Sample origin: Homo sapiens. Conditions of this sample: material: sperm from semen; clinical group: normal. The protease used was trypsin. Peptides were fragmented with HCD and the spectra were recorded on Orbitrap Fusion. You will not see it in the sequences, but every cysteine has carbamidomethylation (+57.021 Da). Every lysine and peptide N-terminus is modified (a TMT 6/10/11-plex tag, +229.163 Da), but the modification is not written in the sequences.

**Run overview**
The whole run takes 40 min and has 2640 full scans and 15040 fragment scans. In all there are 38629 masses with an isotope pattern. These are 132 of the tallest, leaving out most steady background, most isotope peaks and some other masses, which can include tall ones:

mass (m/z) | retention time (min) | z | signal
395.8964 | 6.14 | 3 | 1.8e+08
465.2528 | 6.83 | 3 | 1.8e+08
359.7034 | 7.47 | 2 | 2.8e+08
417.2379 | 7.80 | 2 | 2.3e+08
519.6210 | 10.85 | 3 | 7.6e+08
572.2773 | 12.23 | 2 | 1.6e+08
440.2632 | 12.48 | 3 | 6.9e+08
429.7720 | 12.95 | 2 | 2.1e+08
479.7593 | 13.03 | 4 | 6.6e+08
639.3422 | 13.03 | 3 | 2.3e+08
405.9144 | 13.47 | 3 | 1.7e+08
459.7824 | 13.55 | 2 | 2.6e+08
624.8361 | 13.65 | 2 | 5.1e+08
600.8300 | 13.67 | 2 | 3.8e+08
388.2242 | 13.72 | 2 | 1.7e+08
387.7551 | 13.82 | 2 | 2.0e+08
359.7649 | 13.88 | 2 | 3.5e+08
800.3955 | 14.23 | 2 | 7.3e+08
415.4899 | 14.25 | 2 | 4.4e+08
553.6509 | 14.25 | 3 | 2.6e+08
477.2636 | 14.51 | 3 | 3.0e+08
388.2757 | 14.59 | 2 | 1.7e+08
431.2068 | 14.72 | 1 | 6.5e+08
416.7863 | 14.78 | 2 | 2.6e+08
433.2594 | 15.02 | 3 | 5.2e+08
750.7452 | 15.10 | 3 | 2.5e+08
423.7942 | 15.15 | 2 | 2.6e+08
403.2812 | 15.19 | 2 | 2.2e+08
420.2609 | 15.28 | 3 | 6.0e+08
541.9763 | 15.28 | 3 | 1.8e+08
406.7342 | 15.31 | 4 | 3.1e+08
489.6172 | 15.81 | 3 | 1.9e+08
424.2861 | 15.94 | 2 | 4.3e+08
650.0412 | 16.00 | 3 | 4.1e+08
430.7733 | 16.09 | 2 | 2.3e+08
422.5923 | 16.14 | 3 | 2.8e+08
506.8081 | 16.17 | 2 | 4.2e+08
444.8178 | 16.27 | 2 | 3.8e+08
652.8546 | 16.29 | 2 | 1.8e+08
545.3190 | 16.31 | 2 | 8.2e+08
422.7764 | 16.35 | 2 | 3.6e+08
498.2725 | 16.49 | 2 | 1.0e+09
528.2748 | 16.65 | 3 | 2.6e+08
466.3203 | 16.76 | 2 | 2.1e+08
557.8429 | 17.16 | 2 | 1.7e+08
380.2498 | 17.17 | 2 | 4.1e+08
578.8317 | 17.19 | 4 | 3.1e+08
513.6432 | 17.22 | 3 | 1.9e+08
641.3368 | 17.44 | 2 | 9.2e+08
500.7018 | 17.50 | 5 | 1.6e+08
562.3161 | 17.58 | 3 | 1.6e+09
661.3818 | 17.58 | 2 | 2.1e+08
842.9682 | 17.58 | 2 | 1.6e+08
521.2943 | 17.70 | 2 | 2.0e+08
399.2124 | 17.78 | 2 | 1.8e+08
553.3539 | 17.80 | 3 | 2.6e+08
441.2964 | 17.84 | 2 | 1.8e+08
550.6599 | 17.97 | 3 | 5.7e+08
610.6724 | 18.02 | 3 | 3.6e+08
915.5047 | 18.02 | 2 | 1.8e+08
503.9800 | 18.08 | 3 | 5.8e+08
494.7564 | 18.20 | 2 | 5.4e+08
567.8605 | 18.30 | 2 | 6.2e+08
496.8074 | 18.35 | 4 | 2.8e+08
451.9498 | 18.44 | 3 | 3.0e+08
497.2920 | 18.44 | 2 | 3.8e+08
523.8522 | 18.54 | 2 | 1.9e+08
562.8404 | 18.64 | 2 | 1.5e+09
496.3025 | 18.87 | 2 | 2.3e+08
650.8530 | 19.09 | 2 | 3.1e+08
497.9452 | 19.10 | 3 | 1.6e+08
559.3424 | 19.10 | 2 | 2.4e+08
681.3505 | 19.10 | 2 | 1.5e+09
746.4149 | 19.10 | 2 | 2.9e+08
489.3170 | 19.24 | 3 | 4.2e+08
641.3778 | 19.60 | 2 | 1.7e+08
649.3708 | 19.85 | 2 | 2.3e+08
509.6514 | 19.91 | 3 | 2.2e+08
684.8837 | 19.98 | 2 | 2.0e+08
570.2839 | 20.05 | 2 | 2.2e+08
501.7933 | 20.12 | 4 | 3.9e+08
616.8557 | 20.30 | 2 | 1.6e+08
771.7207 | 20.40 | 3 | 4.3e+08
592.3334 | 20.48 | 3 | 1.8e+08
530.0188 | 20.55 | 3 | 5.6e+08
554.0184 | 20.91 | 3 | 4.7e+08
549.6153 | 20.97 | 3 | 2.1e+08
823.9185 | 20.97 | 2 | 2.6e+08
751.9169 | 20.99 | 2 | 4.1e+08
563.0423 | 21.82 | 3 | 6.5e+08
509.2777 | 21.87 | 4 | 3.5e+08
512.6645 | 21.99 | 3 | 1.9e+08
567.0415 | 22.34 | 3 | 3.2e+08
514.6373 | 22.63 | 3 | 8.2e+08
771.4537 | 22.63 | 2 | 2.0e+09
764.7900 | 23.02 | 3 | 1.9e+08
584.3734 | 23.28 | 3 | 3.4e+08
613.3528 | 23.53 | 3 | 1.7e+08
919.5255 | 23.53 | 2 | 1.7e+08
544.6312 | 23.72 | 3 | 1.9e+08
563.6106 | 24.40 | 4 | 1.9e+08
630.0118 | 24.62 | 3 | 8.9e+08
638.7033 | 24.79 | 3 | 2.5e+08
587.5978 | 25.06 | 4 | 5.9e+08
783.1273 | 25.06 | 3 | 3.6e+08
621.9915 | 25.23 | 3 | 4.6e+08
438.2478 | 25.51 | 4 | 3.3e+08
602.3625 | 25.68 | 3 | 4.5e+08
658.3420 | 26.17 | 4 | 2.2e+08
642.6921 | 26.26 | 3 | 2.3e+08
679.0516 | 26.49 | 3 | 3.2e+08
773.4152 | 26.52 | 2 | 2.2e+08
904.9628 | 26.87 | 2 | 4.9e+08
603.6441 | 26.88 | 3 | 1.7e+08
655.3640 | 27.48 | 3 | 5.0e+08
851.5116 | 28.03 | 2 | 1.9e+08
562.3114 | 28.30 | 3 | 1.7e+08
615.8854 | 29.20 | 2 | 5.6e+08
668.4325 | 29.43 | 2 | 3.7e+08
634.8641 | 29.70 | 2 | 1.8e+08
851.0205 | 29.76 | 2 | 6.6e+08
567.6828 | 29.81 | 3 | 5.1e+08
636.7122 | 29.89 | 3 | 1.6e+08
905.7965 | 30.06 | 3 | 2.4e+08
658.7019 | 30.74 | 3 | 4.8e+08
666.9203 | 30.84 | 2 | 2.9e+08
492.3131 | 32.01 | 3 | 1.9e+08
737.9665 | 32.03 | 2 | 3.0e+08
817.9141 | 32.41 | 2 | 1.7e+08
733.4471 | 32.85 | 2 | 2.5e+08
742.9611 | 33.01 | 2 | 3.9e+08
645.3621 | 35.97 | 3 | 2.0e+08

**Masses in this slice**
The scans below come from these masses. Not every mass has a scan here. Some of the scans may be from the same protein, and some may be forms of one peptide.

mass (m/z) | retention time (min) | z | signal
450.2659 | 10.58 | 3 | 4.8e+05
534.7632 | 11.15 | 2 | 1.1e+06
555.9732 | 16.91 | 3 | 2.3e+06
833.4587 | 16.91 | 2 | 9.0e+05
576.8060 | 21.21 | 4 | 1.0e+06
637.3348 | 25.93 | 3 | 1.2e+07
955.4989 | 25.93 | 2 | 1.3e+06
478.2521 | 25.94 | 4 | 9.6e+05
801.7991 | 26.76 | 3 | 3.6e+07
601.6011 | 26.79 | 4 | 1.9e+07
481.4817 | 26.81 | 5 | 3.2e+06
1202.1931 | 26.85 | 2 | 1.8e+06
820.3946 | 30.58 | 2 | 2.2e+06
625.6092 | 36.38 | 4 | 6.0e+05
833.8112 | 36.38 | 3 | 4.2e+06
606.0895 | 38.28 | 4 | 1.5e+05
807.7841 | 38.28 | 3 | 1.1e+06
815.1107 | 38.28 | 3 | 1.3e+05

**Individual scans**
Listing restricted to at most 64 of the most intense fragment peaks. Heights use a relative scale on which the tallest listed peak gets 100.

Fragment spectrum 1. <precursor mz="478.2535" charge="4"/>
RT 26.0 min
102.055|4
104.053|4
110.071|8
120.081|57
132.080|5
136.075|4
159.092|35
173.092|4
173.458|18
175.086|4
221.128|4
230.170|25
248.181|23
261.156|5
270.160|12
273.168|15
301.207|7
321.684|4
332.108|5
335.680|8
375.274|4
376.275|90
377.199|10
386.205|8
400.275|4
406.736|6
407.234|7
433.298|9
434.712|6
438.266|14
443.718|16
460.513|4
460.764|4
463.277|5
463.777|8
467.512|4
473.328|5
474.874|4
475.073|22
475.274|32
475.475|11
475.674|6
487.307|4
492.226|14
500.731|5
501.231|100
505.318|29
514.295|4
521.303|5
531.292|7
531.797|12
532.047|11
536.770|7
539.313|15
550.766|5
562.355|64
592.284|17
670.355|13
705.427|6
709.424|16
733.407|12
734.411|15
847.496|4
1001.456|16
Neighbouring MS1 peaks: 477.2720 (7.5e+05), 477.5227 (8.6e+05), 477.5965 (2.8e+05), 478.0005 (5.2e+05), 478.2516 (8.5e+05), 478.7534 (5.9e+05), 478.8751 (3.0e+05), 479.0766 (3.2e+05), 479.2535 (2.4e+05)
Annotation: 376.275 is y1 +K, 562.355 is y2 +W, 709.424 is y3 +F, 301.207 is b1 +A, 438.266 is b2 +H, 539.313 is b3 +T, 270.160 is b3++, 670.355 is b4 +M, 335.680 is b4++, 386.205 is b5++ +T, 443.718 is b6++ +D, 1001.456 is b7 +D, 501.231 is b7++, 550.766 is b8++ +V, 273.168 is y2-NH3++, 521.303 is b3-H2O, 261.156 is b3-H2O++, 377.199 is b5-H2O++, 434.712 is b6-H2O++, 492.226 is b7-H2O++, 592.284 is b9-H2O++, 332.108 is internal-TDD, 104.053 is imm M, 110.071 is imm H, 120.081 is imm F, 159.092 is imm W, 230.170 is whole tag
Peptide call: AHTMTDDVTFWK
Match confidence: 99%

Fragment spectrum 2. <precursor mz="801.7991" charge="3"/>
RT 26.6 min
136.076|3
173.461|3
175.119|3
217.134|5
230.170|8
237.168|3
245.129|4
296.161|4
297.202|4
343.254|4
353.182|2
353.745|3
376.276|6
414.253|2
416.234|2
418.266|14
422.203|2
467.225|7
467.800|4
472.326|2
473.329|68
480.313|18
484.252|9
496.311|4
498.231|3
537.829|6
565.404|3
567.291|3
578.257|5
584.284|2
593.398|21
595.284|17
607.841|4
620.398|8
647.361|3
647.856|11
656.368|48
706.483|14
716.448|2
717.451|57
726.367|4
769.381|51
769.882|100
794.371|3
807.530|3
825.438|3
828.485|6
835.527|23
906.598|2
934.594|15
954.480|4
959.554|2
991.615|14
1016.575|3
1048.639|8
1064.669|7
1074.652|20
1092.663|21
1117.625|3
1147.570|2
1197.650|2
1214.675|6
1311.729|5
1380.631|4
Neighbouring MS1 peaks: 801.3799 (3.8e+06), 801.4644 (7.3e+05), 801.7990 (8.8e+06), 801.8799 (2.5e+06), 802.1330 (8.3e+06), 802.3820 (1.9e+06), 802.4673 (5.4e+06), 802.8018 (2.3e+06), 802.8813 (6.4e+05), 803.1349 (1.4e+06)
Annotation: 376.276 is y1 +K, 473.329 is y2 +P, 237.168 is y2++, 620.398 is y3 +F, 717.451 is y4 +P, 959.554 is y6 +NQ, 1016.575 is y7 +G, 1117.625 is y8 +T, 1214.675 is y9 +P, 607.841 is y9++, 1311.729 is y10 +P, 656.368 is y10++, 343.254 is b1 +L, 480.313 is b2 +H, 593.398 is b3 +I, 297.202 is b3++, 706.483 is b4 +I, 353.745 is b4++, 835.527 is b5 +E, 418.266 is b5++, 934.594 is b6 +V, 467.800 is b6++, 991.615 is b7 +G, 496.311 is b7++, 1092.663 is b8 +T, 828.485 is y5-NH3, 1197.650 is y9-NH3, 647.361 is y10-H2O++, 647.856 is y10-NH3++, 1074.652 is b8-H2O, 537.829 is b8-H2O++, 565.404 is a3, 807.530 is a5, 906.598 is a6, 1064.669 is a8, 217.134 is internal-PF-CO, 245.129 is internal-PF, 296.161 is internal-TPP, 353.182 is internal-GTPP, 467.225 is internal-PPTGN, 498.231 is internal-PTGNQ, 595.284 is internal-PPTGNQ, 230.170 is whole tag
Peptide call: LHIIEVGTPPTGNQPFPK
Match confidence: 99%

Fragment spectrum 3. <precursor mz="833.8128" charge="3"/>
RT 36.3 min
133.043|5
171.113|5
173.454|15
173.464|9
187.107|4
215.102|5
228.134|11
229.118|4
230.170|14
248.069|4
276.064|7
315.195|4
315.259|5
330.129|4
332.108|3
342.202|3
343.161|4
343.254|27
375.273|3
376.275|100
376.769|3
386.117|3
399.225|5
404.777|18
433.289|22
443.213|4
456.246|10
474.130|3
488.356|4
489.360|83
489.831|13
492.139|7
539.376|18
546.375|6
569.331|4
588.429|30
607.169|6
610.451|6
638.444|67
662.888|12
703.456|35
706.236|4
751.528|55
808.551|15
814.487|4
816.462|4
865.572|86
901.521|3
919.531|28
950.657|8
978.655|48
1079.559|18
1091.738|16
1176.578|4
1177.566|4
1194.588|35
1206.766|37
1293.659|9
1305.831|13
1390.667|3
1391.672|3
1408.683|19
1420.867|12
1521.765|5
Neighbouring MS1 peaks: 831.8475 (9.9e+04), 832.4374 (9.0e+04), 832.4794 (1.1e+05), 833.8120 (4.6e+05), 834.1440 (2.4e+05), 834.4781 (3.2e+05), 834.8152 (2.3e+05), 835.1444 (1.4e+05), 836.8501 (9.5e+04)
Annotation: 376.275 is y1 +K, 489.360 is y2 +I, 588.429 is y3 +V, 703.456 is y4 +D, 919.531 is y6 +SE, 1079.559 is y7 +C, 1194.588 is y8 +D, 1293.659 is y9 +V, 1408.683 is y10 +D, 1521.765 is y11 +L, 343.254 is b1 +L, 539.376 is b3 +PV, 638.444 is b4 +V, 751.528 is b5 +I, 808.551 is b6 +G, 865.572 is b7 +G, 978.655 is b8 +L, 1091.738 is b9 +L, 1206.766 is b10 +D, 1305.831 is b11 +V, 1420.867 is b12 +D, 814.487 is y5-H2O, 901.521 is y6-H2O, 1176.578 is y8-H2O, 1177.566 is y8-NH3, 1390.667 is y10-H2O, 315.259 is a1, 610.451 is a4, 950.657 is a8, 171.113 is internal-IG, 187.107 is internal-DV-CO, 215.102 is internal-DV, 228.134 is internal-IGG, 229.118 is internal-LD, 248.069 is internal-CS, 276.064 is internal-DC, 330.129 is internal-DVD, 332.108 is internal-SED, 342.202 is internal-LLD, 399.225 is internal-GLLD, 443.213 is internal-LDVD, 492.139 is internal-DCSE, 133.043 is imm C(cam), 230.170 is whole tag, 1391.672 is y10-H2O 13C
Peptide call: LPVVIGGLLDVDCSEDVIK
Match confidence: 99%

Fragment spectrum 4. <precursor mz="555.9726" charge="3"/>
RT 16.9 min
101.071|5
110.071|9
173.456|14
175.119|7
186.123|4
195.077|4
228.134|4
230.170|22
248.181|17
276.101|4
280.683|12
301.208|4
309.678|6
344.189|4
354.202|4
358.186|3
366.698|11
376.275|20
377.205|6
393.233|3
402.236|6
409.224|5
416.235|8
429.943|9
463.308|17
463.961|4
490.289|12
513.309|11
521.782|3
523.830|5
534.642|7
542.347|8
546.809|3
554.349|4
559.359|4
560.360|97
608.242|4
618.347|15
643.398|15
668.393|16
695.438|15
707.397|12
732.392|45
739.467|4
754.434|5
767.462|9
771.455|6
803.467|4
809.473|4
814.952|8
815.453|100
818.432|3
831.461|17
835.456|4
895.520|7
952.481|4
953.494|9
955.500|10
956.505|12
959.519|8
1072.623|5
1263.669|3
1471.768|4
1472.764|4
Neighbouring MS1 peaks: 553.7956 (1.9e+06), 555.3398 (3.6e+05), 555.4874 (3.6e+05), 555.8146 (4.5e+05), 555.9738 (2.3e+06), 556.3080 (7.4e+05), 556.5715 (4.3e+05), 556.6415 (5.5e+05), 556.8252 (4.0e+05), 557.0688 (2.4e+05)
Annotation: 376.275 is y1 +K, 463.308 is y2 +S, 560.360 is y3 +P, 280.683 is y3++, 707.397 is y4 +M[Oxidation], 354.202 is y4++, 835.456 is y5 +Q, 377.205 is b1 +M[Oxidation], 490.289 is b2 +L, 618.347 is b3 +Q, 732.392 is b4 +N, 831.461 is b5 +V, 959.519 is b6 +Q, 542.347 is y3-H2O, 643.398 is y4-CH4SO, 771.455 is y5-CH4SO, 818.432 is y5-NH3, 409.224 is y5-H2O++, 554.349 is b3-CH4SO, 668.393 is b4-CH4SO, 767.462 is b5-CH4SO, 895.520 is b6-CH4SO, 803.467 is a5, 534.642 is prec-CH4SO+++, 101.071 is imm Q, 230.170 is whole tag
Peptide call: M[Oxidation]LQNVQM[Oxidation]PSK
Match confidence: 99%

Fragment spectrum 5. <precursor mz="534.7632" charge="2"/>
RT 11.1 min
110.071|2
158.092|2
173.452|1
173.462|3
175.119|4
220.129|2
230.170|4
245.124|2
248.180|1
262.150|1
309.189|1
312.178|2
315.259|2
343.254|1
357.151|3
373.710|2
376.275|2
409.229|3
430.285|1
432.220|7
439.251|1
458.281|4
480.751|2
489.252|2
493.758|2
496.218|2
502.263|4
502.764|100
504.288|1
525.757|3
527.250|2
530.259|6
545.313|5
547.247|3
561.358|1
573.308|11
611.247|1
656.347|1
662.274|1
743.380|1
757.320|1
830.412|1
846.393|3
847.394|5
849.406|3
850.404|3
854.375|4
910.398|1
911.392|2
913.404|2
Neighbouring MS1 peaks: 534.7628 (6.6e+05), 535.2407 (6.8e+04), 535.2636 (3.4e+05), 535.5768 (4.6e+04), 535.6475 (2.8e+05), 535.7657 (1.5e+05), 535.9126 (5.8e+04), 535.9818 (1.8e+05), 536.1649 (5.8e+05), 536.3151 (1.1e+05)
Annotation: 175.119 is y1 +R, 262.150 is y2 +S, 496.218 is y4 +M[Oxidation]S, 611.247 is y5 +D, 343.254 is b1 +I, 458.281 is b2 +D, 573.308 is b3 +D, 158.092 is y1-NH3, 245.124 is y2-NH3, 432.220 is y4-CH4SO, 547.247 is y5-CH4SO, 662.274 is y6-CH4SO, 656.347 is b4-CH4SO, 743.380 is b5-CH4SO, 830.412 is b6-CH4SO, 315.259 is a1, 430.285 is a2, 545.313 is a3, 502.764 is prec-CH4SO++, 525.757 is prec-H2O++, 230.170 is whole tag
Peptide call: IDDM[Oxidation]SSR
Match confidence: 99%

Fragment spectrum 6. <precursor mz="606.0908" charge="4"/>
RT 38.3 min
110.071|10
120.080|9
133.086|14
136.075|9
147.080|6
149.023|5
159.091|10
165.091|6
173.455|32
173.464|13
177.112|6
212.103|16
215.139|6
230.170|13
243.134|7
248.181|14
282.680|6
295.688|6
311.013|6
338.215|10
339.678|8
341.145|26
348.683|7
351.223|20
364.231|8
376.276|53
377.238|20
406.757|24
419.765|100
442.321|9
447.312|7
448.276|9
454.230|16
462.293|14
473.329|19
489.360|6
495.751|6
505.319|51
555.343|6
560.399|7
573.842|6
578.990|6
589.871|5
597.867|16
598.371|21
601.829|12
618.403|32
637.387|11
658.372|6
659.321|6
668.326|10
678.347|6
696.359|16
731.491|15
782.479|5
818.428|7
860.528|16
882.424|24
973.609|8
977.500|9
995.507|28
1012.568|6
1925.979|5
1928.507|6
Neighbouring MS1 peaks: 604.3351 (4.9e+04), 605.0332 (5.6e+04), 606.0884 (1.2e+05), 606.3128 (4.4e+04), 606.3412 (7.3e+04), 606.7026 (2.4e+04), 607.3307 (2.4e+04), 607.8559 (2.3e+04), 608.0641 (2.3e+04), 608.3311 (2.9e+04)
Annotation: 376.276 is y1 +K, 505.319 is y2 +E, 618.403 is y3 +L, 731.491 is y4 +L, 860.528 is y5 +E, 973.609 is y6 +I, 448.276 is b2 +AF, 696.359 is b4 +M[Oxidation]T, 882.424 is b6 +AD, 995.507 is b7 +L, 678.347 is b4-H2O, 818.428 is b6-CH4SO, 977.500 is b7-H2O, 601.829 is prec-NH3++++, 341.145 is internal-PNE, 454.230 is internal-LPNE, 120.080 is imm F, 230.170 is whole tag
Peptide call: AFM[Oxidation]TADLPNELIELLEK
Match confidence: 98%

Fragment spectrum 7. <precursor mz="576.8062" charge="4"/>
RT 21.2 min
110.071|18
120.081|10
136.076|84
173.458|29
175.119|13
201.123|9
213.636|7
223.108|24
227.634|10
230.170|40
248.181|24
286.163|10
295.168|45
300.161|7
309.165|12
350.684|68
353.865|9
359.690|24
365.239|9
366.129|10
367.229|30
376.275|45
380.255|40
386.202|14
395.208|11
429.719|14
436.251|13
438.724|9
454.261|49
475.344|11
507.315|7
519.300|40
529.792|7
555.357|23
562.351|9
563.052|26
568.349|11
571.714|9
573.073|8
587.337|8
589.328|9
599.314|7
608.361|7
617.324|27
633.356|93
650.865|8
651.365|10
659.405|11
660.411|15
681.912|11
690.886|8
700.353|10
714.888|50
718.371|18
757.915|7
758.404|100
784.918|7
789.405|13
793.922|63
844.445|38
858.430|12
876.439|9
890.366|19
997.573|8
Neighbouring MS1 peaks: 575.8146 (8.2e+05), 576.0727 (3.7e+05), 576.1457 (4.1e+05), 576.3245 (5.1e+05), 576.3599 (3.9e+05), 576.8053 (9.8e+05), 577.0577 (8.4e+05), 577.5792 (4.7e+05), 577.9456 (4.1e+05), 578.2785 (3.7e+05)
Annotation: 175.119 is y1 +R, 380.255 is y4++ +LNK, 519.300 is y6++ +YD, 633.356 is y8++ +DI, 714.888 is y9++ +Y, 758.404 is y10++ +S, 793.922 is y11++ +A, 844.445 is y12++ +T, 367.229 is b1 +H, 454.261 is b2 +S, 227.634 is b2++, 617.324 is b3 +Y, 309.165 is b3++, 718.371 is b4 +T, 359.690 is b4++, 789.405 is b5 +A, 395.208 is b5++, 876.439 is b6 +S, 438.724 is b6++, 784.918 is y11-H2O++, 436.251 is b2-H2O, 599.314 is b3-H2O, 300.161 is b3-H2O++, 350.684 is b4-H2O++, 386.202 is b5-H2O++, 858.430 is b6-H2O, 429.719 is b6-H2O++, 589.328 is a3, 366.129 is internal-SYD, 110.071 is imm H, 136.076 is imm Y, 230.170 is whole tag
Peptide call: HSYTASYDIYDLNKR
Match confidence: 99%

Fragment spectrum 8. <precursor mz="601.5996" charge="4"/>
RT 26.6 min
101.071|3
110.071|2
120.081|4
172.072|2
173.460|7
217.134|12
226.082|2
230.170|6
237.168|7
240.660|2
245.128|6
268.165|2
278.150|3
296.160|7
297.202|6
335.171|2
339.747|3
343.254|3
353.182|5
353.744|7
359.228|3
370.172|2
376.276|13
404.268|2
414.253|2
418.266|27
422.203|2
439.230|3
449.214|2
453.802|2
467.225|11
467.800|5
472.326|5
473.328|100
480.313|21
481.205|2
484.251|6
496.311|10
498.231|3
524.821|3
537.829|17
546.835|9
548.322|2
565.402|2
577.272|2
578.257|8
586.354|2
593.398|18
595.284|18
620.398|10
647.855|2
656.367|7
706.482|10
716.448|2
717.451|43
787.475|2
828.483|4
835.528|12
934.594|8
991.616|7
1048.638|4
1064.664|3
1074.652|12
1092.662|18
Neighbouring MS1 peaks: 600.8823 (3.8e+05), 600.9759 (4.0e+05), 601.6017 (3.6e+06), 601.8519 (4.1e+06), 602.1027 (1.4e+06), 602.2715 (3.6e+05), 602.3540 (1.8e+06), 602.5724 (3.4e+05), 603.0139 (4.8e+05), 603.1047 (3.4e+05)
Same neutral mass as scan 2, in a different charge state and at about the same time. Shared peaks include scan 2's b7++, b8, y1, y2, y2++, y3, y4 and y10++.
Annotation: 376.276 is y1 +K, 473.328 is y2 +P, 237.168 is y2++, 620.398 is y3 +F, 717.451 is y4 +P, 359.228 is y4++, 656.367 is y10++, 343.254 is b1 +L, 480.313 is b2 +H, 240.660 is b2++, 593.398 is b3 +I, 297.202 is b3++, 706.482 is b4 +I, 353.744 is b4++, 835.528 is b5 +E, 418.266 is b5++, 934.594 is b6 +V, 467.800 is b6++, 991.616 is b7 +G, 496.311 is b7++, 1092.662 is b8 +T, 546.835 is b8++, 828.483 is y5-NH3, 647.855 is y10-NH3++, 1074.652 is b8-H2O, 537.829 is b8-H2O++, 586.354 is b9-H2O++, 565.402 is a3, 1064.664 is a8, 172.072 is internal-GN, 217.134 is internal-PF-CO, 245.128 is internal-PF, 278.150 is internal-TPP-H2O, 296.160 is internal-TPP, 353.182 is internal-GTPP, 370.172 is internal-PTGN, 467.225 is internal-PPTGN, 498.231 is internal-PTGNQ, 595.284 is internal-PPTGNQ, 101.071 is imm Q, 110.071 is imm H, 120.081 is imm F, 230.170 is whole tag
Peptide call: LHIIEVGTPPTGNQPFPK
Match confidence: 99%

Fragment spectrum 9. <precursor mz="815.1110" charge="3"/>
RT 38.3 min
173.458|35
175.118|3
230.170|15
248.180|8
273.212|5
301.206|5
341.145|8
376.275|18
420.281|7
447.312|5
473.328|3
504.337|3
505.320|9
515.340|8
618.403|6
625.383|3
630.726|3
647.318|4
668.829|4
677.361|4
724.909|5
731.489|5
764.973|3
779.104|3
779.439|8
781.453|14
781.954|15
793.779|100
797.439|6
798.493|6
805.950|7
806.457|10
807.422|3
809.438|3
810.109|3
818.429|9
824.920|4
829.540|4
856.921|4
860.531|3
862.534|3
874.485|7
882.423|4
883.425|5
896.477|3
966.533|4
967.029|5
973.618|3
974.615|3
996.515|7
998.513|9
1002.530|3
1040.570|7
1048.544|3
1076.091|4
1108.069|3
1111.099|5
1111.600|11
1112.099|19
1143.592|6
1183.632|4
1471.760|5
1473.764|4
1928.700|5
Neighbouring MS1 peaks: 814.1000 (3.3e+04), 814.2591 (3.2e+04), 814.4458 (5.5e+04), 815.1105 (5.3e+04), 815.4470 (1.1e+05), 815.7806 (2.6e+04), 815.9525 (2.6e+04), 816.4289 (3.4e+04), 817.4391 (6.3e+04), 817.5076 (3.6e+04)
Relative to scan 6, the neutral mass is about 21.98 Da heavier. The peaks in common include scan 6's b6, y1, y2, y3, y4, y5 and y6.
Annotation: 376.275 is y1 +K, 505.320 is y2 +E, 618.403 is y3 +L, 731.489 is y4 +L, 860.531 is y5 +E, 973.618 is y6 +I, 724.909 is y10++, 781.453 is y11++ +L, 874.485 is y13++ +AD, 998.513 is y15++ +M[Oxidation]T, 301.206 is b1 +A, 882.423 is b6, 966.533 is y15-CH4SO++, 818.429 is b6-CH4SO, 273.212 is a1, 420.281 is a2, 793.779 is prec-CH4SO+++, 809.438 is prec-NH3+++, 230.170 is whole tag, 781.954 is y11++ 13C, 967.029 is y15-CH4SO++ 13C, 974.615 is y6 13C
Peptide call: AFM[Oxidation]TADLPNELIELLEK with a sodium ion in place of a proton (+21.982 Da); the site is not settled
Match confidence: 90%

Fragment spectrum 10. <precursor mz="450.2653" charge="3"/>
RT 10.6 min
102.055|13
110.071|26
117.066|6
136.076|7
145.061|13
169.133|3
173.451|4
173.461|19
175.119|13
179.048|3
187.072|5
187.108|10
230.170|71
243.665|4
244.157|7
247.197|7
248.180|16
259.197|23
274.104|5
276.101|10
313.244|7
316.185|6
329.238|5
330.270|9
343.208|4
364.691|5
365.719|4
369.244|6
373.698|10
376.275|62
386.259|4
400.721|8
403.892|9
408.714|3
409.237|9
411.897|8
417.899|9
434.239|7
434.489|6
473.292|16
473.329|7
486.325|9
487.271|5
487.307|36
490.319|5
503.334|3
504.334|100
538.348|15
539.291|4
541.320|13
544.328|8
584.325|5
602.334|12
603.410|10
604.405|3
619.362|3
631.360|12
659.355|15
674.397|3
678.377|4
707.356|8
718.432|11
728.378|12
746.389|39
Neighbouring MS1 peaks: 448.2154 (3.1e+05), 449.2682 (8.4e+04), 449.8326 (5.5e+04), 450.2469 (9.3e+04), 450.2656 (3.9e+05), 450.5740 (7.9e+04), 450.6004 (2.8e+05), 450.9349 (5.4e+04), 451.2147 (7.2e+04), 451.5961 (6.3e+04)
Annotation: 376.275 is y1 +K, 504.334 is y3 +AG, 602.334 is b4, 659.355 is b5 +G, 746.389 is b6 +S, 486.325 is y3-H2O, 487.307 is y3-NH3, 244.157 is y3-NH3++, 365.719 is y6-NH3++, 584.325 is b4-H2O, 728.378 is b6-H2O, 631.360 is a5, 230.170 is whole tag
Peptide call: DSGIGSVAGK
Match confidence: 95%

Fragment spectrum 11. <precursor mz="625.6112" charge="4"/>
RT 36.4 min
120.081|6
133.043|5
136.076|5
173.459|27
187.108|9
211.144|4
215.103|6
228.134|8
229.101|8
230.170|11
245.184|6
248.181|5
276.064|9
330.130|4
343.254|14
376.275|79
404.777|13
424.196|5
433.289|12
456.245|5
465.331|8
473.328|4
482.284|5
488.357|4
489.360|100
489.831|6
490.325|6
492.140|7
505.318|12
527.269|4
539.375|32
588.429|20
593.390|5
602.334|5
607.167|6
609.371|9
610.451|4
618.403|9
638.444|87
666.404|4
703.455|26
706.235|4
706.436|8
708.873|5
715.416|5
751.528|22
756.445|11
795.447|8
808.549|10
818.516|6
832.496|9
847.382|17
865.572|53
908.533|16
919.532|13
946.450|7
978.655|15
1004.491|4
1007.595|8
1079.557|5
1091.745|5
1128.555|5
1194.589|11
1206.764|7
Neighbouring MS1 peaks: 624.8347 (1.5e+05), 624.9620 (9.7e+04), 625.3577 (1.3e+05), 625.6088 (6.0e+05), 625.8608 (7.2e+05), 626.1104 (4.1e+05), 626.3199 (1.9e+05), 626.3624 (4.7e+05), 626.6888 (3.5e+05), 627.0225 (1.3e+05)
The same neutral mass as scan 3, in a different charge state and at about the same time. Shared peaks include that scan's b10, y1, y2, y3, y4, y6, y7 and y8.
Annotation: 376.275 is y1 +K, 489.360 is y2 +I, 245.184 is y2++, 588.429 is y3 +V, 703.455 is y4 +D, 832.496 is y5 +E, 919.532 is y6 +S, 1079.557 is y7 +C, 1194.589 is y8 +D, 343.254 is b1 +L, 539.375 is b3 +PV, 638.444 is b4 +V, 751.528 is b5 +I, 808.549 is b6 +G, 865.572 is b7 +G, 978.655 is b8 +L, 1091.745 is b9 +L, 1206.764 is b10 +D, 610.451 is a4, 187.108 is internal-DV-CO, 215.103 is internal-DV, 228.134 is internal-IGG, 276.064 is internal-DC, 330.130 is internal-DVD, 492.140 is internal-DCSE, 133.043 is imm C(cam), 230.170 is whole tag
Peptide call: LPVVIGGLLDVDCSEDVIK
Match confidence: 99%
Apparently also in the isolation window: DICNDVLSLLEK (3+), giving 505.318 is y2, 618.403 is y3, 818.516 is y5, 847.382 is b5, 946.450 is b6

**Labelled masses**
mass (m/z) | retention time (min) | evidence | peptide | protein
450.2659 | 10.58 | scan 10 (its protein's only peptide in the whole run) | DSGIGSVAGK | KNL1 (rests on one peptide)
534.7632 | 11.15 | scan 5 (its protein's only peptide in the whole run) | IDDM[Oxidation]SSR | HSBP1 (rests on one peptide)
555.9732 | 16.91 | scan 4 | M[Oxidation]LQNVQM[Oxidation]PSK | DPP4
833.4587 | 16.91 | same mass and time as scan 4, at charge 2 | M[Oxidation]LQNVQM[Oxidation]PSK | DPP4
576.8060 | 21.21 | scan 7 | HSYTASYDIYDLNKR | DPP4
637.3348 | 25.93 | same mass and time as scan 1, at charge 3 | AHTMTDDVTFWK | CLTC
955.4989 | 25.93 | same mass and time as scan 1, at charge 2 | AHTMTDDVTFWK | CLTC
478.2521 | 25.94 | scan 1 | AHTMTDDVTFWK | CLTC
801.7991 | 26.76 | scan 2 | LHIIEVGTPPTGNQPFPK | CLTC
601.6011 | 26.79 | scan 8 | LHIIEVGTPPTGNQPFPK | CLTC
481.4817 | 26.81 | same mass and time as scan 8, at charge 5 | LHIIEVGTPPTGNQPFPK | CLTC
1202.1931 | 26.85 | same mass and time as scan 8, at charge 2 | LHIIEVGTPPTGNQPFPK | CLTC
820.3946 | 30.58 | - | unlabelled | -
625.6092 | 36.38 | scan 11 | LPVVIGGLLDVDCSEDVIK | CLTC
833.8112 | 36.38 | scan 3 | LPVVIGGLLDVDCSEDVIK | CLTC
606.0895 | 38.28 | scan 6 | AFM[Oxidation]TADLPNELIELLEK | CLTC (or a close relative)
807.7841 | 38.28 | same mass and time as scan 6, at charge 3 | AFM[Oxidation]TADLPNELIELLEK | CLTC (or a close relative)
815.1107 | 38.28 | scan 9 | AFM[Oxidation]TADLPNELIELLEK + a sodium ion in place of a proton (+21.982 Da) (site open) | CLTC (or a close relative)

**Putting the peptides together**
- Scans 1, 2, 3, 6, 8, 9 and 11: 4 peptides of Clathrin heavy chain 1 (CLTC, Q00610). These scans cover residues 101-112, 228-245, 812-830 and 994-1010 of its 1675 residues. 1 of the peptides could also come from a close relative.
- Scans 4 and 7: 2 peptides of Dipeptidyl peptidase 4 (DPP4, P27487). These scans cover residues 126-140 and 503-512 of its 766 residues.